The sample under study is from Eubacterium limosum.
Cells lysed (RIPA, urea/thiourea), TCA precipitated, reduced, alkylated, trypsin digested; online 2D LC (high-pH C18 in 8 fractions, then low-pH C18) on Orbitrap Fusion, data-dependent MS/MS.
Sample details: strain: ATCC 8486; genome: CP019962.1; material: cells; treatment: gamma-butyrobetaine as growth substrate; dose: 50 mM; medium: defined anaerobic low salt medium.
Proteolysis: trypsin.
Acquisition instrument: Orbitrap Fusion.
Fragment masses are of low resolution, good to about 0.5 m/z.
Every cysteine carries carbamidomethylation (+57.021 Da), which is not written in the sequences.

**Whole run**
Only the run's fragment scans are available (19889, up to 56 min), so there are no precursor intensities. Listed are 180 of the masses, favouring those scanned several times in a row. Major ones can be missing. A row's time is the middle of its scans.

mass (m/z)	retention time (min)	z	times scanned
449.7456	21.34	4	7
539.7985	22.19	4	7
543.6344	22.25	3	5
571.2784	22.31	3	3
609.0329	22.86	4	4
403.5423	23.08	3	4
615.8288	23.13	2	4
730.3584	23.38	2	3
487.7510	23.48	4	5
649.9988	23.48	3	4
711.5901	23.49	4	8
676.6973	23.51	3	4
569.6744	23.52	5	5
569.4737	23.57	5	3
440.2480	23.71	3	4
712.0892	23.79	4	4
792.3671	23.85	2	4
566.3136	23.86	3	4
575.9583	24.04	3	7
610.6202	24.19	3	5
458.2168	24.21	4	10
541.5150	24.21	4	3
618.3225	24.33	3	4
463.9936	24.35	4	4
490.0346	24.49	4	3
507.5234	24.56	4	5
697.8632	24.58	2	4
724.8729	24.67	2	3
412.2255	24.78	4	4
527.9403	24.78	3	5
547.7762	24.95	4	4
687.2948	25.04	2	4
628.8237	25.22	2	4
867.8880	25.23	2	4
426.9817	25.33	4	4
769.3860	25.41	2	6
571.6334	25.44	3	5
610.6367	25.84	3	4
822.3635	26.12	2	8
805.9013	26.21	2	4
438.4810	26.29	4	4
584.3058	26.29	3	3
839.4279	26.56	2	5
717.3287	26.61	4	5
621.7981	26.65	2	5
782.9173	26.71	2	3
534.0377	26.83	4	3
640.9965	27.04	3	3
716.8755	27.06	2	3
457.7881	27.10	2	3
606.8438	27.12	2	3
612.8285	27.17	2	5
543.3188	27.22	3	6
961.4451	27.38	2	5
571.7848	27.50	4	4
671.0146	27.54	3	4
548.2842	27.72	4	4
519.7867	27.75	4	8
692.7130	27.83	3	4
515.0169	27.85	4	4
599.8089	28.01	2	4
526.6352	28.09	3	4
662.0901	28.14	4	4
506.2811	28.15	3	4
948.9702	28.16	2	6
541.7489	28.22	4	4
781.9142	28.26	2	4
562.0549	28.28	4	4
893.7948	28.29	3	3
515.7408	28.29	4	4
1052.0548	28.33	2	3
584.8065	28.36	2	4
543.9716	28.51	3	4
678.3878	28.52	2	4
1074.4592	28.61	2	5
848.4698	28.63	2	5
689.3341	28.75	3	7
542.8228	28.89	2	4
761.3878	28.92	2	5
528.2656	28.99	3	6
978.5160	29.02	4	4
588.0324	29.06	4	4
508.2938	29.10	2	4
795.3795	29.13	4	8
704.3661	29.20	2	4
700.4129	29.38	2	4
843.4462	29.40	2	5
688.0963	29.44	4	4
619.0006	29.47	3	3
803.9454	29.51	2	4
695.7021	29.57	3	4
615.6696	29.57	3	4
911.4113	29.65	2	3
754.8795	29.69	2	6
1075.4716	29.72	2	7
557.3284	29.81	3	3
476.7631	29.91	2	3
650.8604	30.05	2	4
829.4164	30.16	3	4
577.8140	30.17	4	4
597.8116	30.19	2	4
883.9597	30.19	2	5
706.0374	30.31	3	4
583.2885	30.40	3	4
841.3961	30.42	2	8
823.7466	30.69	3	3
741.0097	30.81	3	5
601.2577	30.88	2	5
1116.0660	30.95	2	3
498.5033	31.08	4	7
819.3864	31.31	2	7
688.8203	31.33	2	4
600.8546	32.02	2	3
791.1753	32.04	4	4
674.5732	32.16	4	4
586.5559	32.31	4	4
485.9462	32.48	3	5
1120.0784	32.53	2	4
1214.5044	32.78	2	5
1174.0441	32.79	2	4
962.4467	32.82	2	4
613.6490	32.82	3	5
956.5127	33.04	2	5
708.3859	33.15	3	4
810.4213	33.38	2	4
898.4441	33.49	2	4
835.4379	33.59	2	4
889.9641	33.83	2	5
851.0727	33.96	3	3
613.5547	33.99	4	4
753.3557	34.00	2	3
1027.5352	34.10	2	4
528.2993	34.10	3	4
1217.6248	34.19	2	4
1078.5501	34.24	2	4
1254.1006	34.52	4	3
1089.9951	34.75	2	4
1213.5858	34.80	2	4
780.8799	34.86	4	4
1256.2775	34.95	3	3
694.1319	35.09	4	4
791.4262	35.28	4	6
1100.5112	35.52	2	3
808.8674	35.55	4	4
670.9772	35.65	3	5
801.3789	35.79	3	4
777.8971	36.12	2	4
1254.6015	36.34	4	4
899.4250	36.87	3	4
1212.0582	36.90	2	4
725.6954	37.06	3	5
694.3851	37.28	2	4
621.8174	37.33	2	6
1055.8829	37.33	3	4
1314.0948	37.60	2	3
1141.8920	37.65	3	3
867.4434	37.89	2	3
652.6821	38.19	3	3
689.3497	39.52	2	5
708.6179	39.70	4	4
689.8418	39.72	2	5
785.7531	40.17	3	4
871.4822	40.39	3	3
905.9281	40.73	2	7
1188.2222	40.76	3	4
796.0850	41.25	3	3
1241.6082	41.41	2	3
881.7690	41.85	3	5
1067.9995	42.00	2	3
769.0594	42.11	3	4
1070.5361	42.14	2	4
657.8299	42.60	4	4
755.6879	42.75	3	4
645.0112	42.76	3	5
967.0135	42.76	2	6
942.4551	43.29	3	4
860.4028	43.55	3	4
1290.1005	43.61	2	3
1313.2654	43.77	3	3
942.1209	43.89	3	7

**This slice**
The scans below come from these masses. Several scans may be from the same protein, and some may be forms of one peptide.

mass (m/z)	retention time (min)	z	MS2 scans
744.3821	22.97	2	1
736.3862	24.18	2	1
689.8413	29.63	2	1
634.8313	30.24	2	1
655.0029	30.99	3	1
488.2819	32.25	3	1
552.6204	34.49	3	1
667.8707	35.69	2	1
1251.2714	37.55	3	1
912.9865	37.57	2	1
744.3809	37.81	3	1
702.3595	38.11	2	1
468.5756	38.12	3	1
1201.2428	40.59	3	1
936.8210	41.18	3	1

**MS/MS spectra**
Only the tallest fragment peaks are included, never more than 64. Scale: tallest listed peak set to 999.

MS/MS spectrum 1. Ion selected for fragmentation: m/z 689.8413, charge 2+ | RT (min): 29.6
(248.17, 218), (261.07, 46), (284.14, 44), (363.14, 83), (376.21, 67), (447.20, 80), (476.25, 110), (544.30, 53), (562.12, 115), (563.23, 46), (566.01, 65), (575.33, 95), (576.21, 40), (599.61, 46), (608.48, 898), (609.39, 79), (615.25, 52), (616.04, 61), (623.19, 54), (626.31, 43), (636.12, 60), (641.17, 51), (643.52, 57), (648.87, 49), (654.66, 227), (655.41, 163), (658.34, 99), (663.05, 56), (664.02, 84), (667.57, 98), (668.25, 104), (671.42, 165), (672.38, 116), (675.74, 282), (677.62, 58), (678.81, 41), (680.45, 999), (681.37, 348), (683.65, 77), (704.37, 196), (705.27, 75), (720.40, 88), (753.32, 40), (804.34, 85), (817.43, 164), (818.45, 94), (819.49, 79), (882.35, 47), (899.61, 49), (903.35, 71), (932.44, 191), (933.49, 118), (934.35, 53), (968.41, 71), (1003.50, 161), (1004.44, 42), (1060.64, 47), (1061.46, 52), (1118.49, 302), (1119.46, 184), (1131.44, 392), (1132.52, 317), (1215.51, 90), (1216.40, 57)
Best candidate: YPDADIEVLDTK
Reliability: 99%
From: Fatty acid-binding protein DegV (B2M23_08340, A0AAC9QTR1)
Annotated peaks:
(248.17, 218) = y2, (261.07, 46) = b2, (284.14, 44) = unknown, (363.14, 83) = y3, (376.21, 67) = b3, (447.20, 80) = b4, (476.25, 110) = y4, (544.30, 53) = b5-H2O, (562.12, 115) = b5, (563.23, 46) = b5 M+1, (566.01, 65) = unknown, (575.33, 95) = y5, (576.21, 40) = y5 M+1, (599.61, 46) = unknown, (608.48, 898) = y11^2+, (609.39, 79) = unknown, (615.25, 52) = unknown, (616.04, 61) = unknown, (623.19, 54) = unknown, (626.31, 43) = unknown, (636.12, 60) = unknown, (641.17, 51) = unknown, (643.52, 57) = unknown, (648.87, 49) = unknown, (654.66, 227) = unknown, (655.41, 163) = unknown, (658.34, 99) = unknown, (663.05, 56) = unknown, (664.02, 84) = unknown, (667.57, 98) = unknown, (668.25, 104) = unknown, (671.42, 165) = unknown, (672.38, 116) = unknown, (675.74, 282) = unknown, (677.62, 58) = unknown, (678.81, 41) = unknown, (680.45, 999) = prec-H2O^2+, (681.37, 348) = unknown, (683.65, 77) = unknown, (704.37, 196) = y6, (705.27, 75) = y6 M+1, (720.40, 88) = unknown, (753.32, 40) = unknown, (804.34, 85) = b7, (817.43, 164) = y7, (818.45, 94) = y7 M+1, (819.49, 79) = unknown, (882.35, 47) = unknown, (899.61, 49) = unknown, (903.35, 71) = b8, (932.44, 191) = y8, (933.49, 118) = y8 M+1, (934.35, 53) = unknown, (968.41, 71) = unknown, (1003.50, 161) = y9, (1004.44, 42) = y9 M+1, (1060.64, 47) = unknown, (1061.46, 52) = unknown, (1118.49, 302) = y10, (1119.46, 184) = y10 M+1, (1131.44, 392) = b10, (1132.52, 317) = b10 M+1, (1215.51, 90) = y11, (1216.40, 57) = y11 M+1

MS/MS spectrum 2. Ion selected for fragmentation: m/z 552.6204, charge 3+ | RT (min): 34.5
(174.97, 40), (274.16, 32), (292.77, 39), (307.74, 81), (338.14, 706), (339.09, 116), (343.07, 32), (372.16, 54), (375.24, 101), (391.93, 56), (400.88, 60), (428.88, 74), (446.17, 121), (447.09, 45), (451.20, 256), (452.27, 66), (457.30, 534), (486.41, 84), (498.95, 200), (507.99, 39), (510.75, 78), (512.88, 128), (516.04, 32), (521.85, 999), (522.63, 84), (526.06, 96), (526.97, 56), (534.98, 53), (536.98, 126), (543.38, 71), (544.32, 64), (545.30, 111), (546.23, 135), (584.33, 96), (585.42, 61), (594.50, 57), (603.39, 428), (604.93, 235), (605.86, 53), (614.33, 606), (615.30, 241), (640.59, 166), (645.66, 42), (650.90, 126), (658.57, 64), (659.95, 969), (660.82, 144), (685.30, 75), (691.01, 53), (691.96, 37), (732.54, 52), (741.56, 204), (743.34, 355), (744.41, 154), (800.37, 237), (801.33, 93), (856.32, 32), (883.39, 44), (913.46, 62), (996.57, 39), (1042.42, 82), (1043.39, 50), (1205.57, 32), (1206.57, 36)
Best candidate: HVFTVTDLEYLYR
Reliability: 99%
From: Fatty acid-binding protein DegV (B2M23_08340, A0AAC9QTR1)
Annotated peaks:
(174.97, 40) = y1, (274.16, 32) = unknown, (292.77, 39) = b5^2+, (307.74, 81) = y4^2+, (338.14, 706) = y2, (339.09, 116) = unknown, (343.07, 32) = b6^2+, (372.16, 54) = y5^2+, (375.24, 101) = unknown, (391.93, 56) = unknown, (400.88, 60) = b7^2+, (428.88, 74) = y6^2+, (446.17, 121) = unknown, (447.09, 45) = unknown, (451.20, 256) = y3, (452.27, 66) = y3 M+1, (457.30, 534) = b8^2+, (486.41, 84) = y7^2+, (498.95, 200) = unknown, (507.99, 39) = unknown, (510.75, 78) = unknown, (512.88, 128) = b9-H2O^2+, (516.04, 32) = unknown, (521.85, 999) = b9^2+, (522.63, 84) = unknown, (526.06, 96) = unknown, (526.97, 56) = unknown, (534.98, 53) = unknown, (536.98, 126) = y8^2+, (543.38, 71) = unknown, (544.32, 64) = unknown, (545.30, 111) = unknown, (546.23, 135) = unknown, (584.33, 96) = b5, (585.42, 61) = unknown, (594.50, 57) = unknown, (603.39, 428) = b10^2+, (604.93, 235) = unknown, (605.86, 53) = unknown, (614.33, 606) = y4, (615.30, 241) = y4 M+1, (640.59, 166) = unknown, (645.66, 42) = unknown, (650.90, 126) = b11-H2O^2+, (658.57, 64) = unknown, (659.95, 969) = b11^2+, (660.82, 144) = unknown, (685.30, 75) = b6, (691.01, 53) = unknown, (691.96, 37) = unknown, (732.54, 52) = unknown, (741.56, 204) = b12^2+, (743.34, 355) = y5, (744.41, 154) = y5 M+1, (800.37, 237) = b7, (801.33, 93) = b7 M+1, (856.32, 32) = y6, (883.39, 44) = unknown, (913.46, 62) = b8, (996.57, 39) = unknown, (1042.42, 82) = b9, (1043.39, 50) = b9 M+1, (1205.57, 32) = b10, (1206.57, 36) = unknown

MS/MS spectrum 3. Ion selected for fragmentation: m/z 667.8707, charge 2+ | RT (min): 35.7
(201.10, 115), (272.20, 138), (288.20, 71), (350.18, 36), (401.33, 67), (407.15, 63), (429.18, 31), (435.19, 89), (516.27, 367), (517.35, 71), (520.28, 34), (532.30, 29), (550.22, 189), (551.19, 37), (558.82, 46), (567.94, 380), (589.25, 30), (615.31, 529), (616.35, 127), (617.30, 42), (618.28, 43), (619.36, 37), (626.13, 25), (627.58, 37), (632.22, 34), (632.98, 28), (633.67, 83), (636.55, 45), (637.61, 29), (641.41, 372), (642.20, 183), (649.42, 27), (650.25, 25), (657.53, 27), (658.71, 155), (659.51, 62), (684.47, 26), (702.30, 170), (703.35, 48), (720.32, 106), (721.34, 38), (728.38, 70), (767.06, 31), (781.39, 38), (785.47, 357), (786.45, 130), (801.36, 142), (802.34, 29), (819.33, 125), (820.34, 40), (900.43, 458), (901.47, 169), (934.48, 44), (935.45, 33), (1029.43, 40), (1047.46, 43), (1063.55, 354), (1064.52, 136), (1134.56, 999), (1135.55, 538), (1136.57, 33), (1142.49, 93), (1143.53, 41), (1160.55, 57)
Best candidate: TVAYDGIVDLLR
Reliability: 99%
From: Phosphoglycolate phosphatase (B2M23_00965, A0AAC9QQU0)
Annotated peaks:
(201.10, 115) = b2, (272.20, 138) = b3, (288.20, 71) = y2, (350.18, 36) = unknown, (401.33, 67) = y3, (407.15, 63) = a4, (429.18, 31) = unknown, (435.19, 89) = b4, (516.27, 367) = y4, (517.35, 71) = y4 M+1, (520.28, 34) = unknown, (532.30, 29) = unknown, (550.22, 189) = b5, (551.19, 37) = b5 M+1, (558.82, 46) = unknown, (567.94, 380) = y10^2+, (589.25, 30) = b6-H2O, (615.31, 529) = y5, (616.35, 127) = y5 M+1, (617.30, 42) = unknown, (618.28, 43) = unknown, (619.36, 37) = unknown, (626.13, 25) = unknown, (627.58, 37) = unknown, (632.22, 34) = unknown, (632.98, 28) = unknown, (633.67, 83) = unknown, (636.55, 45) = unknown, (637.61, 29) = unknown, (641.41, 372) = unknown, (642.20, 183) = unknown, (649.42, 27) = unknown, (650.25, 25) = unknown, (657.53, 27) = unknown, (658.71, 155) = prec-H2O^2+, (659.51, 62) = unknown, (684.47, 26) = unknown, (702.30, 170) = b7-H2O, (703.35, 48) = b7-H2O M+1, (720.32, 106) = b7, (721.34, 38) = b7 M+1, (728.38, 70) = y6, (767.06, 31) = unknown, (781.39, 38) = unknown, (785.47, 357) = y7, (786.45, 130) = y7 M+1, (801.36, 142) = b8-H2O, (802.34, 29) = b8-H2O M+1, (819.33, 125) = b8, (820.34, 40) = b8 M+1, (900.43, 458) = y8, (901.47, 169) = y8 M+1, (934.48, 44) = b9, (935.45, 33) = b9 M+1, (1029.43, 40) = b10-H2O, (1047.46, 43) = b10, (1063.55, 354) = y9, (1064.52, 136) = y9 M+1, (1134.56, 999) = y10, (1135.55, 538) = y10 M+1, (1136.57, 33) = unknown, (1142.49, 93) = b11-H2O, (1143.53, 41) = b11-H2O M+1, (1160.55, 57) = b11

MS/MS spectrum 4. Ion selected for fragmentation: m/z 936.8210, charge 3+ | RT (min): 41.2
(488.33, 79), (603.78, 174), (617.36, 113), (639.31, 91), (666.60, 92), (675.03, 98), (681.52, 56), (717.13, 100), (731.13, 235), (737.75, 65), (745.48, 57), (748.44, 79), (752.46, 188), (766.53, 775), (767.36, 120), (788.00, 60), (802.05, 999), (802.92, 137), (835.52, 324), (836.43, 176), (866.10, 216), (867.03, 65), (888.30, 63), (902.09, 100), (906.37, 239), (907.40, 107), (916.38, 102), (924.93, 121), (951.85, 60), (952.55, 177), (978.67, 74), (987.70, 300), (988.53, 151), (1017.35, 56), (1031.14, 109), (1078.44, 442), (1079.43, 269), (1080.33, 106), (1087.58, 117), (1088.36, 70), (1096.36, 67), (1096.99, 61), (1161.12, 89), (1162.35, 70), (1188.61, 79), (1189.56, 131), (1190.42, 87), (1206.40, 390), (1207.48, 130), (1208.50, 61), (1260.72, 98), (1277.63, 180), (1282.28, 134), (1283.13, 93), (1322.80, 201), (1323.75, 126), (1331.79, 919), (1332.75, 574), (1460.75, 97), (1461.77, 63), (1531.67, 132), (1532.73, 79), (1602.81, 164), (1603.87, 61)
Best candidate: AVTGGLGLIVHEIAEAAQN[+0.9840]GASMEELVK
Reliability: 90%
From: Fatty acid-binding protein DegV (B2M23_08340, A0AAC9QTR1)
Annotated peaks:
(488.33, 79) = y4, (603.78, 174) = y11^2+, (617.36, 113) = y5, (639.31, 91) = y12^2+, (666.60, 92) = b14^2+, (675.03, 98) = y13^2+, (681.52, 56) = unknown, (717.13, 100) = unknown, (731.13, 235) = b15^2+, (737.75, 65) = unknown, (745.48, 57) = unknown, (748.44, 79) = y6, (752.46, 188) = unknown, (766.53, 775) = b16^2+, (767.36, 120) = unknown, (788.00, 60) = unknown, (802.05, 999) = b17^2+, (802.92, 137) = unknown, (835.52, 324) = y7, (836.43, 176) = y7 M+1, (866.10, 216) = b18^2+, (867.03, 65) = unknown, (888.30, 63) = y8-H2O, (902.09, 100) = unknown, (906.37, 239) = y8, (907.40, 107) = y8 M+1, (916.38, 102) = unknown, (924.93, 121) = unknown, (951.85, 60) = b20^2+, (952.55, 177) = unknown, (978.67, 74) = b21-H2O^2+, (987.70, 300) = b21^2+, (988.53, 151) = unknown, (1017.35, 56) = unknown, (1031.14, 109) = b22^2+, (1078.44, 442) = y10, (1079.43, 269) = y10 M+1, (1080.33, 106) = unknown, (1087.58, 117) = b23-H2O^2+, (1088.36, 70) = unknown, (1096.36, 67) = b23^2+, (1096.99, 61) = unknown, (1161.12, 89) = b24^2+, (1162.35, 70) = unknown, (1188.61, 79) = y11-H2O, (1189.56, 131) = y11-NH3, (1190.42, 87) = y11-NH3 M+1, (1206.40, 390) = y11, (1207.48, 130) = y11 M+1, (1208.50, 61) = unknown, (1260.72, 98) = b13, (1277.63, 180) = y12, (1282.28, 134) = b26^2+, (1283.13, 93) = unknown, (1322.80, 201) = b27-H2O^2+, (1323.75, 126) = unknown, (1331.79, 919) = b27^2+ or b14, (1332.75, 574) = unknown, (1460.75, 97) = b15, (1461.77, 63) = b15 M+1, (1531.67, 132) = b16 or y15-NH3, (1532.73, 79) = unknown, (1602.81, 164) = b17, (1603.87, 61) = b17 M+1

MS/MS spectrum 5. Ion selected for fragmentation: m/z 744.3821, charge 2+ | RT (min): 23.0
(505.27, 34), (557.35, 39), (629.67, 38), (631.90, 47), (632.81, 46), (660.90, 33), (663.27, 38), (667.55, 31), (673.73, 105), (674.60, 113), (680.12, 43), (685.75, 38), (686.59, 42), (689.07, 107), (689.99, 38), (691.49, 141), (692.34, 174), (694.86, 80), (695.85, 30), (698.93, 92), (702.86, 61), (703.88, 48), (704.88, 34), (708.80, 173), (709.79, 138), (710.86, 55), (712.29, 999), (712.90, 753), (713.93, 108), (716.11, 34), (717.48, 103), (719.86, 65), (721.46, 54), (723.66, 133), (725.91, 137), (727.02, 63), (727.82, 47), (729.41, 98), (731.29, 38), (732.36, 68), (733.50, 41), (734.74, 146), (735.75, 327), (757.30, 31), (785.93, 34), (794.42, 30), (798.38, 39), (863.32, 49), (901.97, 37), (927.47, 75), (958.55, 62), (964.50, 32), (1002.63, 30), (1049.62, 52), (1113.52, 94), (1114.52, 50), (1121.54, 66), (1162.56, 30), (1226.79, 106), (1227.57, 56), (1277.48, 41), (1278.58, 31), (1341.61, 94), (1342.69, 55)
Best candidate: M[+15.9949]AGVRPEVAGEIDK
Reliability: 90%
From: DUF8180 domain-containing protein (B2M23_08430, A0AAC9QTW2)
Annotated peaks:
(505.27, 34) = unknown, (557.35, 39) = unknown, (629.67, 38) = unknown, (631.90, 47) = unknown, (632.81, 46) = unknown, (660.90, 33) = unknown, (663.27, 38) = unknown, (667.55, 31) = unknown, (673.73, 105) = unknown, (674.60, 113) = unknown, (680.12, 43) = unknown, (685.75, 38) = unknown, (686.59, 42) = unknown, (689.07, 107) = unknown, (689.99, 38) = unknown, (691.49, 141) = unknown, (692.34, 174) = unknown, (694.86, 80) = unknown, (695.85, 30) = unknown, (698.93, 92) = unknown, (702.86, 61) = unknown, (703.88, 48) = unknown, (704.88, 34) = unknown, (708.80, 173) = unknown, (709.79, 138) = unknown, (710.86, 55) = unknown, (712.29, 999) = unknown, (712.90, 753) = unknown, (713.93, 108) = unknown, (716.11, 34) = unknown, (717.48, 103) = unknown, (719.86, 65) = unknown, (721.46, 54) = unknown, (723.66, 133) = unknown, (725.91, 137) = unknown, (727.02, 63) = unknown, (727.82, 47) = unknown, (729.41, 98) = unknown, (731.29, 38) = y7, (732.36, 68) = unknown, (733.50, 41) = unknown, (734.74, 146) = unknown, (735.75, 327) = prec-H2O^2+, (757.30, 31) = b7, (785.93, 34) = unknown, (794.42, 30) = unknown, (798.38, 39) = unknown, (863.32, 49) = unknown, (901.97, 37) = unknown, (927.47, 75) = b9, (958.55, 62) = unknown, (964.50, 32) = unknown, (1002.63, 30) = unknown, (1049.62, 52) = unknown, (1113.52, 94) = b11 or y10, (1114.52, 50) = unknown, (1121.54, 66) = unknown, (1162.56, 30) = unknown, (1226.79, 106) = unknown, (1227.57, 56) = unknown, (1277.48, 41) = unknown, (1278.58, 31) = unknown, (1341.61, 94) = b13, (1342.69, 55) = b13 M+1

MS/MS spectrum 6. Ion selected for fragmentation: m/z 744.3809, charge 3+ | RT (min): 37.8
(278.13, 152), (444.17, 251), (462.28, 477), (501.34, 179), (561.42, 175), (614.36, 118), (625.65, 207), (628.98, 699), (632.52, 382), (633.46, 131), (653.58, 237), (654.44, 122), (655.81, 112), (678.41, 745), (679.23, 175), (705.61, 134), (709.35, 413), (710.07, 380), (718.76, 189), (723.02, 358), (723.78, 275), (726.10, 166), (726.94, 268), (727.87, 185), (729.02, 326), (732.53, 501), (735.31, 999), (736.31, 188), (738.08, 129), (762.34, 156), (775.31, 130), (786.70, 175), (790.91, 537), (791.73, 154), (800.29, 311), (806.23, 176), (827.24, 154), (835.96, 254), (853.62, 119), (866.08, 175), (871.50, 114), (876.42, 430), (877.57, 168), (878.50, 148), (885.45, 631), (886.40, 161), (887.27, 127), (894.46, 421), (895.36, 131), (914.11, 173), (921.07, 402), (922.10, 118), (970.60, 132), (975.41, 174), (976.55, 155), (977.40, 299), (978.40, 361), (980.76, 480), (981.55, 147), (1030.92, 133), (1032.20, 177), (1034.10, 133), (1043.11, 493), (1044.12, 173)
Best candidate: AVTPEMAKDEALVDEAVALMK
Reliability: 99%
From: Phosphoglycolate phosphatase (B2M23_00965, A0AAC9QQU0)
Annotated peaks:
(278.13, 152) = y2, (444.17, 251) = y4-H2O, (462.28, 477) = y4, (501.34, 179) = unknown, (561.42, 175) = y5, (614.36, 118) = y6-H2O, (625.65, 207) = unknown, (628.98, 699) = b12^2+, (632.52, 382) = y6, (633.46, 131) = y6 M+1, (653.58, 237) = unknown, (654.44, 122) = unknown, (655.81, 112) = unknown, (678.41, 745) = b13^2+, (679.23, 175) = unknown, (705.61, 134) = unknown, (709.35, 413) = unknown, (710.07, 380) = unknown, (718.76, 189) = unknown, (723.02, 358) = unknown, (723.78, 275) = unknown, (726.10, 166) = unknown, (726.94, 268) = unknown, (727.87, 185) = unknown, (729.02, 326) = unknown, (732.53, 501) = unknown, (735.31, 999) = unknown, (736.31, 188) = unknown, (738.08, 129) = unknown, (762.34, 156) = unknown, (775.31, 130) = unknown, (786.70, 175) = unknown, (790.91, 537) = unknown, (791.73, 154) = unknown, (800.29, 311) = b15^2+, (806.23, 176) = unknown, (827.24, 154) = unknown, (835.96, 254) = b16^2+, (853.62, 119) = unknown, (866.08, 175) = unknown, (871.50, 114) = unknown, (876.42, 430) = y8, (877.57, 168) = y8 M+1, (878.50, 148) = unknown, (885.45, 631) = b17^2+, (886.40, 161) = unknown, (887.27, 127) = unknown, (894.46, 421) = unknown, (895.36, 131) = unknown, (914.11, 173) = unknown, (921.07, 402) = b18^2+, (922.10, 118) = unknown, (970.60, 132) = unknown, (975.41, 174) = y9, (976.55, 155) = unknown, (977.40, 299) = b19^2+, (978.40, 361) = unknown, (980.76, 480) = y18^2+, (981.55, 147) = unknown, (1030.92, 133) = y19^2+, (1032.20, 177) = unknown, (1034.10, 133) = unknown, (1043.11, 493) = b20^2+, (1044.12, 173) = unknown

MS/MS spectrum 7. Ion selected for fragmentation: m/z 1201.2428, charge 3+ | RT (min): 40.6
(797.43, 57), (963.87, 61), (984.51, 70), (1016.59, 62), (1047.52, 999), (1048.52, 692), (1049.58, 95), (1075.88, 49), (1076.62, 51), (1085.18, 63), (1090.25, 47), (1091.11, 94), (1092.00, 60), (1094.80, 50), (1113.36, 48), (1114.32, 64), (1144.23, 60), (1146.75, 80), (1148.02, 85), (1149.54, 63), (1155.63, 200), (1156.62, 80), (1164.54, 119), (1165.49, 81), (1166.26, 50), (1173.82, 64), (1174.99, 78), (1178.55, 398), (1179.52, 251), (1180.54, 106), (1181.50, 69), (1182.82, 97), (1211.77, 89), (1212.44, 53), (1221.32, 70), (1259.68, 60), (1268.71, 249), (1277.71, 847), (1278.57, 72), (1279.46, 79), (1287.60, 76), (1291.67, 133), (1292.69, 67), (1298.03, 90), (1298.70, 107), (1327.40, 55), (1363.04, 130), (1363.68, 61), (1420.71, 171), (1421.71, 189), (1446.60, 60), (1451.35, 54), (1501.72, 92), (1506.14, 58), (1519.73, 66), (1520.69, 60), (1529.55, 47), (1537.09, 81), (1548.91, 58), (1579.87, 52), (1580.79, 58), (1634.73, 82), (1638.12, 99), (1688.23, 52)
Best candidate: ILTDSACDMPAEELEKYDVELMPLYVIEGEK with an M+1 precursor
Reliability: 90%
From: Fatty acid-binding protein DegV (B2M23_08340, A0AAC9QTR1)
Annotated peaks:
(797.43, 57) = unknown, (963.87, 61) = unknown, (984.51, 70) = unknown, (1016.59, 62) = unknown, (1047.52, 999) = y9, (1048.52, 692) = y9 M+1, (1049.58, 95) = unknown, (1075.88, 49) = unknown, (1076.62, 51) = unknown, (1085.18, 63) = unknown, (1090.25, 47) = unknown, (1091.11, 94) = b19^2+, (1092.00, 60) = unknown, (1094.80, 50) = unknown, (1113.36, 48) = unknown, (1114.32, 64) = unknown, (1144.23, 60) = unknown, (1146.75, 80) = unknown, (1148.02, 85) = unknown, (1149.54, 63) = unknown, (1155.63, 200) = b20^2+, (1156.62, 80) = unknown, (1164.54, 119) = unknown, (1165.49, 81) = unknown, (1166.26, 50) = unknown, (1173.82, 64) = unknown, (1174.99, 78) = unknown, (1178.55, 398) = y10, (1179.52, 251) = y10 M+1, (1180.54, 106) = unknown, (1181.50, 69) = unknown, (1182.82, 97) = unknown, (1211.77, 89) = unknown, (1212.44, 53) = unknown, (1221.32, 70) = unknown, (1259.68, 60) = unknown, (1268.71, 249) = b22-H2O^2+, (1277.71, 847) = b22^2+, (1278.57, 72) = unknown, (1279.46, 79) = unknown, (1287.60, 76) = unknown, (1291.67, 133) = y11, (1292.69, 67) = y11 M+1, (1298.03, 90) = y22^2+, (1298.70, 107) = unknown, (1327.40, 55) = unknown, (1363.04, 130) = y23^2+, (1363.68, 61) = unknown, (1420.71, 171) = y12, (1421.71, 189) = y12 M+1, (1446.60, 60) = unknown, (1451.35, 54) = unknown, (1501.72, 92) = y13-H2O, (1506.14, 58) = unknown, (1519.73, 66) = y13, (1520.69, 60) = y13 M+1, (1529.55, 47) = unknown, (1537.09, 81) = unknown, (1548.91, 58) = unknown, (1579.87, 52) = y27^2+, (1580.79, 58) = unknown, (1634.73, 82) = y14 or b28^2+, (1638.12, 99) = unknown, (1688.23, 52) = unknown

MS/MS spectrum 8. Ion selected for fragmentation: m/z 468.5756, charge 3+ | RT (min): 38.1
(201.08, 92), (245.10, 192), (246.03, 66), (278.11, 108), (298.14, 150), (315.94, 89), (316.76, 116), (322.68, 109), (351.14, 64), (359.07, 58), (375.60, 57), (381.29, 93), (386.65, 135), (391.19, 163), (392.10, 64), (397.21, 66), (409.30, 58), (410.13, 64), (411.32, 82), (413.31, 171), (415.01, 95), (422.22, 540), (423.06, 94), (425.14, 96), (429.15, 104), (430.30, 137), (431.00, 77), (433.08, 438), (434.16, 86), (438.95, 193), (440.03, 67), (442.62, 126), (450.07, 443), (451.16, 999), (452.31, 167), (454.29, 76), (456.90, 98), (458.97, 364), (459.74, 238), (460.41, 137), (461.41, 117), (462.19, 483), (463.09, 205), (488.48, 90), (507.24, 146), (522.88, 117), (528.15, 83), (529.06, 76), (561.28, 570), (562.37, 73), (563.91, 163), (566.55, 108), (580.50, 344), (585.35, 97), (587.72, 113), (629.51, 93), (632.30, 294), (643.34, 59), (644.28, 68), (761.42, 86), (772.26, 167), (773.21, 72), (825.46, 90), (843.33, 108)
Against scan 6, the neutral mass is about 827.42 Da lighter. The peaks in common include scan 6's y2, y4, y5 and y6. Shifted by that mass, divided by the ion's charge: that scan's b15^2+ to 386.65 (b7^2+ here), b16^2+ to 422.22 (b8^2+ here), b18^2+ to 507.24 (b10^2+ here), b19^2+ to 563.91 (b11^2+ here), b20^2+ to 629.51 (b12^2+ here).
Best candidate: DEALVDEAVALMK
Reliability: 99%
From: Phosphoglycolate phosphatase (B2M23_00965, A0AAC9QQU0)
Annotated peaks:
(201.08, 92) = unknown, (245.10, 192) = b2, (246.03, 66) = unknown, (278.11, 108) = y2, (298.14, 150) = unknown, (315.94, 89) = unknown, (316.76, 116) = y6^2+, (322.68, 109) = unknown, (351.14, 64) = unknown, (359.07, 58) = unknown, (375.60, 57) = unknown, (381.29, 93) = y7^2+, (386.65, 135) = b7^2+, (391.19, 163) = y3, (392.10, 64) = unknown, (397.21, 66) = unknown, (409.30, 58) = unknown, (410.13, 64) = unknown, (411.32, 82) = unknown, (413.31, 171) = b8-H2O^2+, (415.01, 95) = unknown, (422.22, 540) = b8^2+, (423.06, 94) = unknown, (425.14, 96) = unknown, (429.15, 104) = b4, (430.30, 137) = unknown, (431.00, 77) = unknown, (433.08, 438) = unknown, (434.16, 86) = unknown, (438.95, 193) = y8^2+, (440.03, 67) = unknown, (442.62, 126) = unknown, (450.07, 443) = unknown, (451.16, 999) = unknown, (452.31, 167) = unknown, (454.29, 76) = unknown, (456.90, 98) = unknown, (458.97, 364) = unknown, (459.74, 238) = unknown, (460.41, 137) = unknown, (461.41, 117) = unknown, (462.19, 483) = y4, (463.09, 205) = y4 M+1, (488.48, 90) = y9^2+, (507.24, 146) = b10^2+, (522.88, 117) = unknown, (528.15, 83) = b5, (529.06, 76) = unknown, (561.28, 570) = y5, (562.37, 73) = y5 M+1, (563.91, 163) = b11^2+, (566.55, 108) = unknown, (580.50, 344) = y11^2+, (585.35, 97) = unknown, (587.72, 113) = unknown, (629.51, 93) = b12^2+, (632.30, 294) = y6, (643.34, 59) = b6, (644.28, 68) = unknown, (761.42, 86) = y7, (772.26, 167) = b7, (773.21, 72) = b7 M+1, (825.46, 90) = unknown, (843.33, 108) = b8

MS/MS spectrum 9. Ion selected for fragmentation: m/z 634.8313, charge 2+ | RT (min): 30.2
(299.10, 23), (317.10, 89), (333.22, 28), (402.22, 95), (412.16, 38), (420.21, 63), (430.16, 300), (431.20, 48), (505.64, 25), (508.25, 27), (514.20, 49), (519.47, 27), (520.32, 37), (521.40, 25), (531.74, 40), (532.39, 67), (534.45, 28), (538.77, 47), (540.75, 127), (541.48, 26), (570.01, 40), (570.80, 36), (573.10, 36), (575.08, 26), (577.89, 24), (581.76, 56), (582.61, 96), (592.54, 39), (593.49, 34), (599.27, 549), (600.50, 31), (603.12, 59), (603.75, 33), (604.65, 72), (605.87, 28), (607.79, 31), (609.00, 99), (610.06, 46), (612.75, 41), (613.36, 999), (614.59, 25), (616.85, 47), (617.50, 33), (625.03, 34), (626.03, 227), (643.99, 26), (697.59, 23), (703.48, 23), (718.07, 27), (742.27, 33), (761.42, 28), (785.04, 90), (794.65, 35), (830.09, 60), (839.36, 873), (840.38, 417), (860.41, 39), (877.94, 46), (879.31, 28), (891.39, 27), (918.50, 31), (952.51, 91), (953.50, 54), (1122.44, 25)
Best candidate: TSQIPYADFVK
Reliability: 99%
From: Fatty acid-binding protein DegV (B2M23_08340, A0AAC9QTR1)
Annotated peaks:
(299.10, 23) = b3-H2O, (317.10, 89) = b3, (333.22, 28) = unknown, (402.22, 95) = a4, (412.16, 38) = b4-H2O, (420.21, 63) = unknown, (430.16, 300) = b4, (431.20, 48) = b4 M+1, (505.64, 25) = unknown, (508.25, 27) = y4, (514.20, 49) = unknown, (519.47, 27) = unknown, (520.32, 37) = unknown, (521.40, 25) = unknown, (531.74, 40) = unknown, (532.39, 67) = unknown, (534.45, 28) = unknown, (538.77, 47) = unknown, (540.75, 127) = y9^2+, (541.48, 26) = unknown, (570.01, 40) = unknown, (570.80, 36) = unknown, (573.10, 36) = unknown, (575.08, 26) = unknown, (577.89, 24) = unknown, (581.76, 56) = unknown, (582.61, 96) = unknown, (592.54, 39) = unknown, (593.49, 34) = unknown, (599.27, 549) = unknown, (600.50, 31) = unknown, (603.12, 59) = unknown, (603.75, 33) = unknown, (604.65, 72) = unknown, (605.87, 28) = unknown, (607.79, 31) = unknown, (609.00, 99) = unknown, (610.06, 46) = unknown, (612.75, 41) = unknown, (613.36, 999) = unknown, (614.59, 25) = unknown, (616.85, 47) = unknown, (617.50, 33) = unknown, (625.03, 34) = unknown, (626.03, 227) = prec-H2O^2+, (643.99, 26) = unknown, (697.59, 23) = unknown, (703.48, 23) = unknown, (718.07, 27) = unknown, (742.27, 33) = y6, (761.42, 28) = b7, (785.04, 90) = unknown, (794.65, 35) = unknown, (830.09, 60) = unknown, (839.36, 873) = y7, (840.38, 417) = y7 M+1, (860.41, 39) = unknown, (877.94, 46) = unknown, (879.31, 28) = unknown, (891.39, 27) = unknown, (918.50, 31) = unknown, (952.51, 91) = y8, (953.50, 54) = y8 M+1, (1122.44, 25) = b10

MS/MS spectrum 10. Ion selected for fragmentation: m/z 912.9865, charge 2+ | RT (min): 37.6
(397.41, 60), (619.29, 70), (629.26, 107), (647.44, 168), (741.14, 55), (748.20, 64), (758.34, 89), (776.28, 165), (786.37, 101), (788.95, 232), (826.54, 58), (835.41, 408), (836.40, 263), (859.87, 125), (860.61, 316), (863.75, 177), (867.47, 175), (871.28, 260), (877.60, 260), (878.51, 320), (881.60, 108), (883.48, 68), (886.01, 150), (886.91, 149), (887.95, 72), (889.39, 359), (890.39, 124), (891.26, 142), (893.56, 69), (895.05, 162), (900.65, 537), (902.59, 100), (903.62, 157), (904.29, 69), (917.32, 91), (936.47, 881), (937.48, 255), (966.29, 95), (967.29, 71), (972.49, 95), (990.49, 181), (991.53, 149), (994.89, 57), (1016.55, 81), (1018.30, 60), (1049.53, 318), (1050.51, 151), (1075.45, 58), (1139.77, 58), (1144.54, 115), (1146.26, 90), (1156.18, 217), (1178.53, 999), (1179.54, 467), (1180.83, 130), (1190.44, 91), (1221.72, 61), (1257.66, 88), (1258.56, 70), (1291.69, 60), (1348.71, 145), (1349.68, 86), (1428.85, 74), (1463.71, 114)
Best candidate: TFLDGIEITPEVLYSK
Reliability: 99%
From: Fatty acid-binding protein DegV (B2M23_08340, A0AAC9QTR1)
Annotated peaks:
(397.41, 60) = unknown, (619.29, 70) = a6, (629.26, 107) = b6-H2O, (647.44, 168) = unknown, (741.14, 55) = unknown, (748.20, 64) = a7, (758.34, 89) = b7-H2O, (776.28, 165) = b7, (786.37, 101) = unknown, (788.95, 232) = y14^2+, (826.54, 58) = unknown, (835.41, 408) = y7, (836.40, 263) = y7 M+1, (859.87, 125) = unknown, (860.61, 316) = unknown, (863.75, 177) = unknown, (867.47, 175) = unknown, (871.28, 260) = unknown, (877.60, 260) = unknown, (878.51, 320) = unknown, (881.60, 108) = unknown, (883.48, 68) = unknown, (886.01, 150) = unknown, (886.91, 149) = unknown, (887.95, 72) = unknown, (889.39, 359) = b8, (890.39, 124) = b8 M+1, (891.26, 142) = unknown, (893.56, 69) = unknown, (895.05, 162) = unknown, (900.65, 537) = unknown, (902.59, 100) = unknown, (903.62, 157) = unknown, (904.29, 69) = unknown, (917.32, 91) = unknown, (936.47, 881) = y8, (937.48, 255) = y8 M+1, (966.29, 95) = unknown, (967.29, 71) = unknown, (972.49, 95) = b9-H2O, (990.49, 181) = b9, (991.53, 149) = unknown, (994.89, 57) = unknown, (1016.55, 81) = unknown, (1018.30, 60) = unknown, (1049.53, 318) = y9, (1050.51, 151) = y9 M+1, (1075.45, 58) = unknown, (1139.77, 58) = unknown, (1144.54, 115) = unknown, (1146.26, 90) = unknown, (1156.18, 217) = unknown, (1178.53, 999) = y10, (1179.54, 467) = y10 M+1, (1180.83, 130) = unknown, (1190.44, 91) = unknown, (1221.72, 61) = unknown, (1257.66, 88) = unknown, (1258.56, 70) = unknown, (1291.69, 60) = y11, (1348.71, 145) = y12, (1349.68, 86) = y12 M+1, (1428.85, 74) = b13, (1463.71, 114) = y13

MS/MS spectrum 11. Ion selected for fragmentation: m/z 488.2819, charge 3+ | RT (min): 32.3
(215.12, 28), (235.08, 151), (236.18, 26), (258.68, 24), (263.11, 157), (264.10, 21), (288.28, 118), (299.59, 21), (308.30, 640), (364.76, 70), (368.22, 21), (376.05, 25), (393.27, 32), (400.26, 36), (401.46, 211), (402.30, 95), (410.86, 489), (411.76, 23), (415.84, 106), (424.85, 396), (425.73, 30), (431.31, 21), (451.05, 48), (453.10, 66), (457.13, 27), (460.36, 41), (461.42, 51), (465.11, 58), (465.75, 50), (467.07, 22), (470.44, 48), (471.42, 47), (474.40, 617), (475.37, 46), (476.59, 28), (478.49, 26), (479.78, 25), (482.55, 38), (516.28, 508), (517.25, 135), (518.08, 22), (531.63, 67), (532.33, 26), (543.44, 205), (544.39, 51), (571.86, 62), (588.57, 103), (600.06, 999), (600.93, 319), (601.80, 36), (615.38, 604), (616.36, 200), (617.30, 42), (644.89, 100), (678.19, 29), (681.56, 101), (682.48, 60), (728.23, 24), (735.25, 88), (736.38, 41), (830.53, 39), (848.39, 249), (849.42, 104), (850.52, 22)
Against scan 3, this peptide measures about 128.10 Da heavier. The peaks in common include scan 3's y2, y3, y4 and y5. Moved by the same mass: scan 3's b3 to 400.26 (b4 here), b5 to 678.19 (b6 here), b7 to 848.39 (b8 here).
Best candidate: KTVAYDGIVDLLR
Reliability: 99%
From: Phosphoglycolate phosphatase (B2M23_00965, A0AAC9QQU0)
Annotated peaks:
(215.12, 28) = unknown, (235.08, 151) = unknown, (236.18, 26) = unknown, (258.68, 24) = unknown, (263.11, 157) = unknown, (264.10, 21) = unknown, (288.28, 118) = y2, (299.59, 21) = unknown, (308.30, 640) = y5^2+, (364.76, 70) = y6^2+, (368.22, 21) = b7^2+, (376.05, 25) = unknown, (393.27, 32) = y7^2+, (400.26, 36) = b4, (401.46, 211) = y3, (402.30, 95) = unknown, (410.86, 489) = unknown, (411.76, 23) = unknown, (415.84, 106) = b8-H2O^2+, (424.85, 396) = b8^2+, (425.73, 30) = unknown, (431.31, 21) = unknown, (451.05, 48) = unknown, (453.10, 66) = unknown, (457.13, 27) = unknown, (460.36, 41) = unknown, (461.42, 51) = unknown, (465.11, 58) = unknown, (465.75, 50) = unknown, (467.07, 22) = unknown, (470.44, 48) = unknown, (471.42, 47) = unknown, (474.40, 617) = b9^2+, (475.37, 46) = unknown, (476.59, 28) = unknown, (478.49, 26) = unknown, (479.78, 25) = unknown, (482.55, 38) = unknown, (516.28, 508) = y4, (517.25, 135) = y4 M+1, (518.08, 22) = unknown, (531.63, 67) = unknown, (532.33, 26) = unknown, (543.44, 205) = unknown, (544.39, 51) = unknown, (571.86, 62) = unknown, (588.57, 103) = b11^2+, (600.06, 999) = unknown, (600.93, 319) = unknown, (601.80, 36) = unknown, (615.38, 604) = y5, (616.36, 200) = y5 M+1, (617.30, 42) = unknown, (644.89, 100) = b12^2+, (678.19, 29) = b6, (681.56, 101) = unknown, (682.48, 60) = unknown, (728.23, 24) = unknown, (735.25, 88) = b7, (736.38, 41) = b7 M+1, (830.53, 39) = unknown, (848.39, 249) = b8, (849.42, 104) = b8 M+1, (850.52, 22) = unknown

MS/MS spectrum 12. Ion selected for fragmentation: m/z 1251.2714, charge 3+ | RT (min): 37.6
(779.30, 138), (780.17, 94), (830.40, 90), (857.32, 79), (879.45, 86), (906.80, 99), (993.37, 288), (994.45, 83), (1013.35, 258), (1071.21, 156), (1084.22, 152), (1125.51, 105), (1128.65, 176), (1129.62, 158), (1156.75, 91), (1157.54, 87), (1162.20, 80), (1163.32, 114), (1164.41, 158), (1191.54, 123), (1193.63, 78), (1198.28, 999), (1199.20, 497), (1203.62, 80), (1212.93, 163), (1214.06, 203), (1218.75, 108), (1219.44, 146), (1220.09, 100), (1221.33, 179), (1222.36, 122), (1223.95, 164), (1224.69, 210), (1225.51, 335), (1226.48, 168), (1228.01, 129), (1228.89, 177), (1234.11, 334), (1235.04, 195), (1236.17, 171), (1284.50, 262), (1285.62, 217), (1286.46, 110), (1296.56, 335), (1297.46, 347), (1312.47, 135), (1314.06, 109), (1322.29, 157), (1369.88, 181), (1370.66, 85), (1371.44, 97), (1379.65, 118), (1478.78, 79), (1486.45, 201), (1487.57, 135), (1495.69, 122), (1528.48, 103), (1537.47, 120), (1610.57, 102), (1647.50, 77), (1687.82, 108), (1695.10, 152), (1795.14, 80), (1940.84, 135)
Best candidate: unknown

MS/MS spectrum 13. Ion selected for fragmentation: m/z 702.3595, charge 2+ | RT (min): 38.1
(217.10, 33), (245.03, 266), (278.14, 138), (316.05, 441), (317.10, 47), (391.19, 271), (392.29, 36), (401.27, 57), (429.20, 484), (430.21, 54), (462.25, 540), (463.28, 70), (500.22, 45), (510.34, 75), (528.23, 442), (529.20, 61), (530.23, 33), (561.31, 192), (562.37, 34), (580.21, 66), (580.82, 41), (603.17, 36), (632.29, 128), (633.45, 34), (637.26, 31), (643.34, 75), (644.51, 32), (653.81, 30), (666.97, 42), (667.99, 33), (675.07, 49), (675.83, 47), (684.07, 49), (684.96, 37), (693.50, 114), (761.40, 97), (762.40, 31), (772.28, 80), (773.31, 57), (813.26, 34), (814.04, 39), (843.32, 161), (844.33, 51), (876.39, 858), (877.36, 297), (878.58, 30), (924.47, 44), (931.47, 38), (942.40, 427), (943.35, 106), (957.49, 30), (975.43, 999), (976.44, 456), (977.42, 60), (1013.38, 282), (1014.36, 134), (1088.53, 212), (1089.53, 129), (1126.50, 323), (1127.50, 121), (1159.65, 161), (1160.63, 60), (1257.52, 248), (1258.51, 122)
Same neutral mass as scan 8, in a different charge state and at about the same time. Shared peaks include that scan's b8, y2, y3, y4, y5, y6, y7 and y11^2+.
Best candidate: DEALVDEAVALMK
Reliability: 99%
From: Phosphoglycolate phosphatase (B2M23_00965, A0AAC9QQU0)
Annotated peaks:
(217.10, 33) = a2, (245.03, 266) = b2, (278.14, 138) = y2, (316.05, 441) = b3, (317.10, 47) = unknown, (391.19, 271) = y3, (392.29, 36) = y3 M+1, (401.27, 57) = a4, (429.20, 484) = b4, (430.21, 54) = b4 M+1, (462.25, 540) = y4, (463.28, 70) = y4 M+1, (500.22, 45) = a5, (510.34, 75) = b5-H2O, (528.23, 442) = b5, (529.20, 61) = b5 M+1, (530.23, 33) = unknown, (561.31, 192) = y5, (562.37, 34) = y5 M+1, (580.21, 66) = y11^2+, (580.82, 41) = unknown, (603.17, 36) = unknown, (632.29, 128) = y6, (633.45, 34) = y6 M+1, (637.26, 31) = unknown, (643.34, 75) = b6, (644.51, 32) = b6 M+1, (653.81, 30) = unknown, (666.97, 42) = unknown, (667.99, 33) = unknown, (675.07, 49) = unknown, (675.83, 47) = unknown, (684.07, 49) = unknown, (684.96, 37) = unknown, (693.50, 114) = prec-H2O^2+, (761.40, 97) = y7, (762.40, 31) = y7 M+1, (772.28, 80) = b7, (773.31, 57) = unknown, (813.26, 34) = unknown, (814.04, 39) = unknown, (843.32, 161) = b8, (844.33, 51) = b8 M+1, (876.39, 858) = y8, (877.36, 297) = y8 M+1, (878.58, 30) = unknown, (924.47, 44) = b9-H2O, (931.47, 38) = unknown, (942.40, 427) = b9, (943.35, 106) = b9 M+1, (957.49, 30) = y9-H2O, (975.43, 999) = y9, (976.44, 456) = y9 M+1, (977.42, 60) = unknown, (1013.38, 282) = b10, (1014.36, 134) = b10 M+1, (1088.53, 212) = y10, (1089.53, 129) = y10 M+1, (1126.50, 323) = b11, (1127.50, 121) = b11 M+1, (1159.65, 161) = y11, (1160.63, 60) = y11 M+1, (1257.52, 248) = b12, (1258.51, 122) = b12 M+1

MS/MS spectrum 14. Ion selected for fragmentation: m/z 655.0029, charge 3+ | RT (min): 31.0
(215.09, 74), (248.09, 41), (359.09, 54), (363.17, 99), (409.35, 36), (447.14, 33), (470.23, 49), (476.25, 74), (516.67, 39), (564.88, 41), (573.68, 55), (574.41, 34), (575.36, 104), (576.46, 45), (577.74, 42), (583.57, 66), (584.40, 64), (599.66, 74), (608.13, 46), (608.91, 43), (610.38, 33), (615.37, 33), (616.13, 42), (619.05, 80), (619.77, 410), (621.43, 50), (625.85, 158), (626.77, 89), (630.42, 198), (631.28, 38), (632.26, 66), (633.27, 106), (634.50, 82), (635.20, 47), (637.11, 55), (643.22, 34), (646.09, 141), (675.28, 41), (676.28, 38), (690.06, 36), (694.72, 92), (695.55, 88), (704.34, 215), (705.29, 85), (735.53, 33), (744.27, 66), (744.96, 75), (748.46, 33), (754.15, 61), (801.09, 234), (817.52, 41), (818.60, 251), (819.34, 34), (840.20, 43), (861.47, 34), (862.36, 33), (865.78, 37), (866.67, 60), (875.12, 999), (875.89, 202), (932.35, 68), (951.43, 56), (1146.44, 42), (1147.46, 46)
Relative to scan 1, this peptide measures about 584.32 Da heavier. Shared peaks include scan 1's y2, y3, y4, y5, y6 and y7. Shifted by that mass: that scan's b5 to 1146.44 (b10 here).
Best candidate: DVLEKYPDADIEVLDTK
Reliability: 99%
From: Fatty acid-binding protein DegV (B2M23_08340, A0AAC9QTR1)
Annotated peaks:
(215.09, 74) = b2, (248.09, 41) = y2, (359.09, 54) = unknown, (363.17, 99) = y3, (409.35, 36) = unknown, (447.14, 33) = unknown, (470.23, 49) = unknown, (476.25, 74) = y4, (516.67, 39) = unknown, (564.88, 41) = unknown, (573.68, 55) = unknown, (574.41, 34) = unknown, (575.36, 104) = y5, (576.46, 45) = y5 M+1, (577.74, 42) = unknown, (583.57, 66) = unknown, (584.40, 64) = unknown, (599.66, 74) = unknown, (608.13, 46) = unknown, (608.91, 43) = unknown, (610.38, 33) = unknown, (615.37, 33) = unknown, (616.13, 42) = unknown, (619.05, 80) = unknown, (619.77, 410) = unknown, (621.43, 50) = unknown, (625.85, 158) = unknown, (626.77, 89) = unknown, (630.42, 198) = b11^2+, (631.28, 38) = unknown, (632.26, 66) = unknown, (633.27, 106) = unknown, (634.50, 82) = unknown, (635.20, 47) = unknown, (637.11, 55) = unknown, (643.22, 34) = unknown, (646.09, 141) = unknown, (675.28, 41) = unknown, (676.28, 38) = unknown, (690.06, 36) = y12^2+, (694.72, 92) = b12^2+, (695.55, 88) = unknown, (704.34, 215) = y6, (705.29, 85) = y6 M+1, (735.53, 33) = unknown, (744.27, 66) = unknown, (744.96, 75) = unknown, (748.46, 33) = b6, (754.15, 61) = unknown, (801.09, 234) = b14^2+, (817.52, 41) = y7, (818.60, 251) = y14^2+, (819.34, 34) = unknown, (840.20, 43) = unknown, (861.47, 34) = unknown, (862.36, 33) = unknown, (865.78, 37) = unknown, (866.67, 60) = unknown, (875.12, 999) = y15^2+, (875.89, 202) = unknown, (932.35, 68) = unknown, (951.43, 56) = unknown, (1146.44, 42) = b10, (1147.46, 46) = unknown

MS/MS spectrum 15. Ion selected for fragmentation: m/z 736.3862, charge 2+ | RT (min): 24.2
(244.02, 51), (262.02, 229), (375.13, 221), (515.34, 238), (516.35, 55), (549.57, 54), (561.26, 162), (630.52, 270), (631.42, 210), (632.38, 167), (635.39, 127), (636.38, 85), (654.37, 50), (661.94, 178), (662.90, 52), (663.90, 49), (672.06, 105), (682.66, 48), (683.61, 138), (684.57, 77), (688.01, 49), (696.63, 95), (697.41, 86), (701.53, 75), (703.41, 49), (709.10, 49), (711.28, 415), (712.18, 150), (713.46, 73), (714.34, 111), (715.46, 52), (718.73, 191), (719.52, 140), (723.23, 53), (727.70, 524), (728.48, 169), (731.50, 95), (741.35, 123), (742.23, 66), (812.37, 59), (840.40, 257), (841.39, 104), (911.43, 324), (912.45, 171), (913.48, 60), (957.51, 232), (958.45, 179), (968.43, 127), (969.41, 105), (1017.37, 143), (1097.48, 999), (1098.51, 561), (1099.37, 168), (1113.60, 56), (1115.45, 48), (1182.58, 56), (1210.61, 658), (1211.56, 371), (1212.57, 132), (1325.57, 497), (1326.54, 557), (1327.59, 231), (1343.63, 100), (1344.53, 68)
Against scan 5, this peptide measures about 15.99 Da lighter. The peaks in common include scan 5's y7. Shifted by that mass: scan 5's b7 to 741.35, b9 to 911.43, b13 to 1325.57.
Best candidate: MAGVRPEVAGEIDK
Reliability: 99%
From: DUF8180 domain-containing protein (B2M23_08430, A0AAC9QTW2)
Annotated peaks:
(244.02, 51) = y2-H2O, (262.02, 229) = y2, (375.13, 221) = y3, (515.34, 238) = b5, (516.35, 55) = b5 M+1, (549.57, 54) = unknown, (561.26, 162) = y5, (630.52, 270) = unknown, (631.42, 210) = unknown, (632.38, 167) = unknown, (635.39, 127) = y12^2+, (636.38, 85) = unknown, (654.37, 50) = unknown, (661.94, 178) = y13-H2O^2+, (662.90, 52) = unknown, (663.90, 49) = unknown, (672.06, 105) = unknown, (682.66, 48) = unknown, (683.61, 138) = unknown, (684.57, 77) = unknown, (688.01, 49) = unknown, (696.63, 95) = unknown, (697.41, 86) = unknown, (701.53, 75) = unknown, (703.41, 49) = unknown, (709.10, 49) = unknown, (711.28, 415) = unknown, (712.18, 150) = unknown, (713.46, 73) = unknown, (714.34, 111) = y7-NH3, (715.46, 52) = y7-NH3 M+1, (718.73, 191) = unknown, (719.52, 140) = unknown, (723.23, 53) = b7-H2O, (727.70, 524) = prec-H2O^2+, (728.48, 169) = unknown, (731.50, 95) = y7, (741.35, 123) = b7, (742.23, 66) = b7 M+1, (812.37, 59) = a8, (840.40, 257) = b8, (841.39, 104) = b8 M+1, (911.43, 324) = b9, (912.45, 171) = b9 M+1, (913.48, 60) = unknown, (957.51, 232) = y9, (958.45, 179) = y9 M+1, (968.43, 127) = b10, (969.41, 105) = unknown, (1017.37, 143) = unknown, (1097.48, 999) = b11, (1098.51, 561) = b11 M+1, (1099.37, 168) = unknown, (1113.60, 56) = y10, (1115.45, 48) = unknown, (1182.58, 56) = a12, (1210.61, 658) = b12, (1211.56, 371) = b12 M+1, (1212.57, 132) = y11, (1325.57, 497) = b13, (1326.54, 557) = unknown, (1327.59, 231) = unknown, (1343.63, 100) = unknown, (1344.53, 68) = unknown

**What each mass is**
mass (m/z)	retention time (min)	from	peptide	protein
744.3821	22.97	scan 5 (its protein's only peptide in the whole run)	M[+15.9949]AGVRPEVAGEIDK	DUF8180 domain-containing protein (A0AAC9QTW2) (rests on one peptide)
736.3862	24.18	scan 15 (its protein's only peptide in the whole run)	MAGVRPEVAGEIDK	DUF8180 domain-containing protein (A0AAC9QTW2) (rests on one peptide)
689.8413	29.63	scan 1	YPDADIEVLDTK	Fatty acid-binding protein DegV (A0AAC9QTR1)
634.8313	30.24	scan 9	TSQIPYADFVK	Fatty acid-binding protein DegV (A0AAC9QTR1)
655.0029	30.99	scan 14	DVLEKYPDADIEVLDTK	Fatty acid-binding protein DegV (A0AAC9QTR1)
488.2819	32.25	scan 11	KTVAYDGIVDLLR	Phosphoglycolate phosphatase (A0AAC9QQU0)
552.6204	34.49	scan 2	HVFTVTDLEYLYR	Fatty acid-binding protein DegV (A0AAC9QTR1)
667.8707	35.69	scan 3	TVAYDGIVDLLR	Phosphoglycolate phosphatase (A0AAC9QQU0)
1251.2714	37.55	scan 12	unlabelled	-
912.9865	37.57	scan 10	TFLDGIEITPEVLYSK	Fatty acid-binding protein DegV (A0AAC9QTR1)
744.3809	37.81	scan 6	AVTPEMAKDEALVDEAVALMK	Phosphoglycolate phosphatase (A0AAC9QQU0)
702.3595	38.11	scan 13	DEALVDEAVALMK	Phosphoglycolate phosphatase (A0AAC9QQU0)
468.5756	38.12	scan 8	DEALVDEAVALMK	Phosphoglycolate phosphatase (A0AAC9QQU0)
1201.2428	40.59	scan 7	ILTDSACDMPAEELEKYDVELMPLYVIEGEK with an M+1 precursor	Fatty acid-binding protein DegV (A0AAC9QTR1)
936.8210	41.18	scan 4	AVTGGLGLIVHEIAEAAQN[+0.9840]GASMEELVK	Fatty acid-binding protein DegV (A0AAC9QTR1)

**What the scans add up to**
- Scans 1, 2, 4, 7, 9, 10 and 14: 7 peptides of Fatty acid-binding protein DegV (B2M23_08340, A0AAC9QTR1). These scans cover residues 5-51, 60-70, 104-148 and 159-171 of its 286 residues.
- Scans 3, 6, 8, 11 and 13: 4 peptides of Phosphoglycolate phosphatase (B2M23_00965, A0AAC9QQU0). These scans cover residues 66-86 and 96-108 of its 248 residues.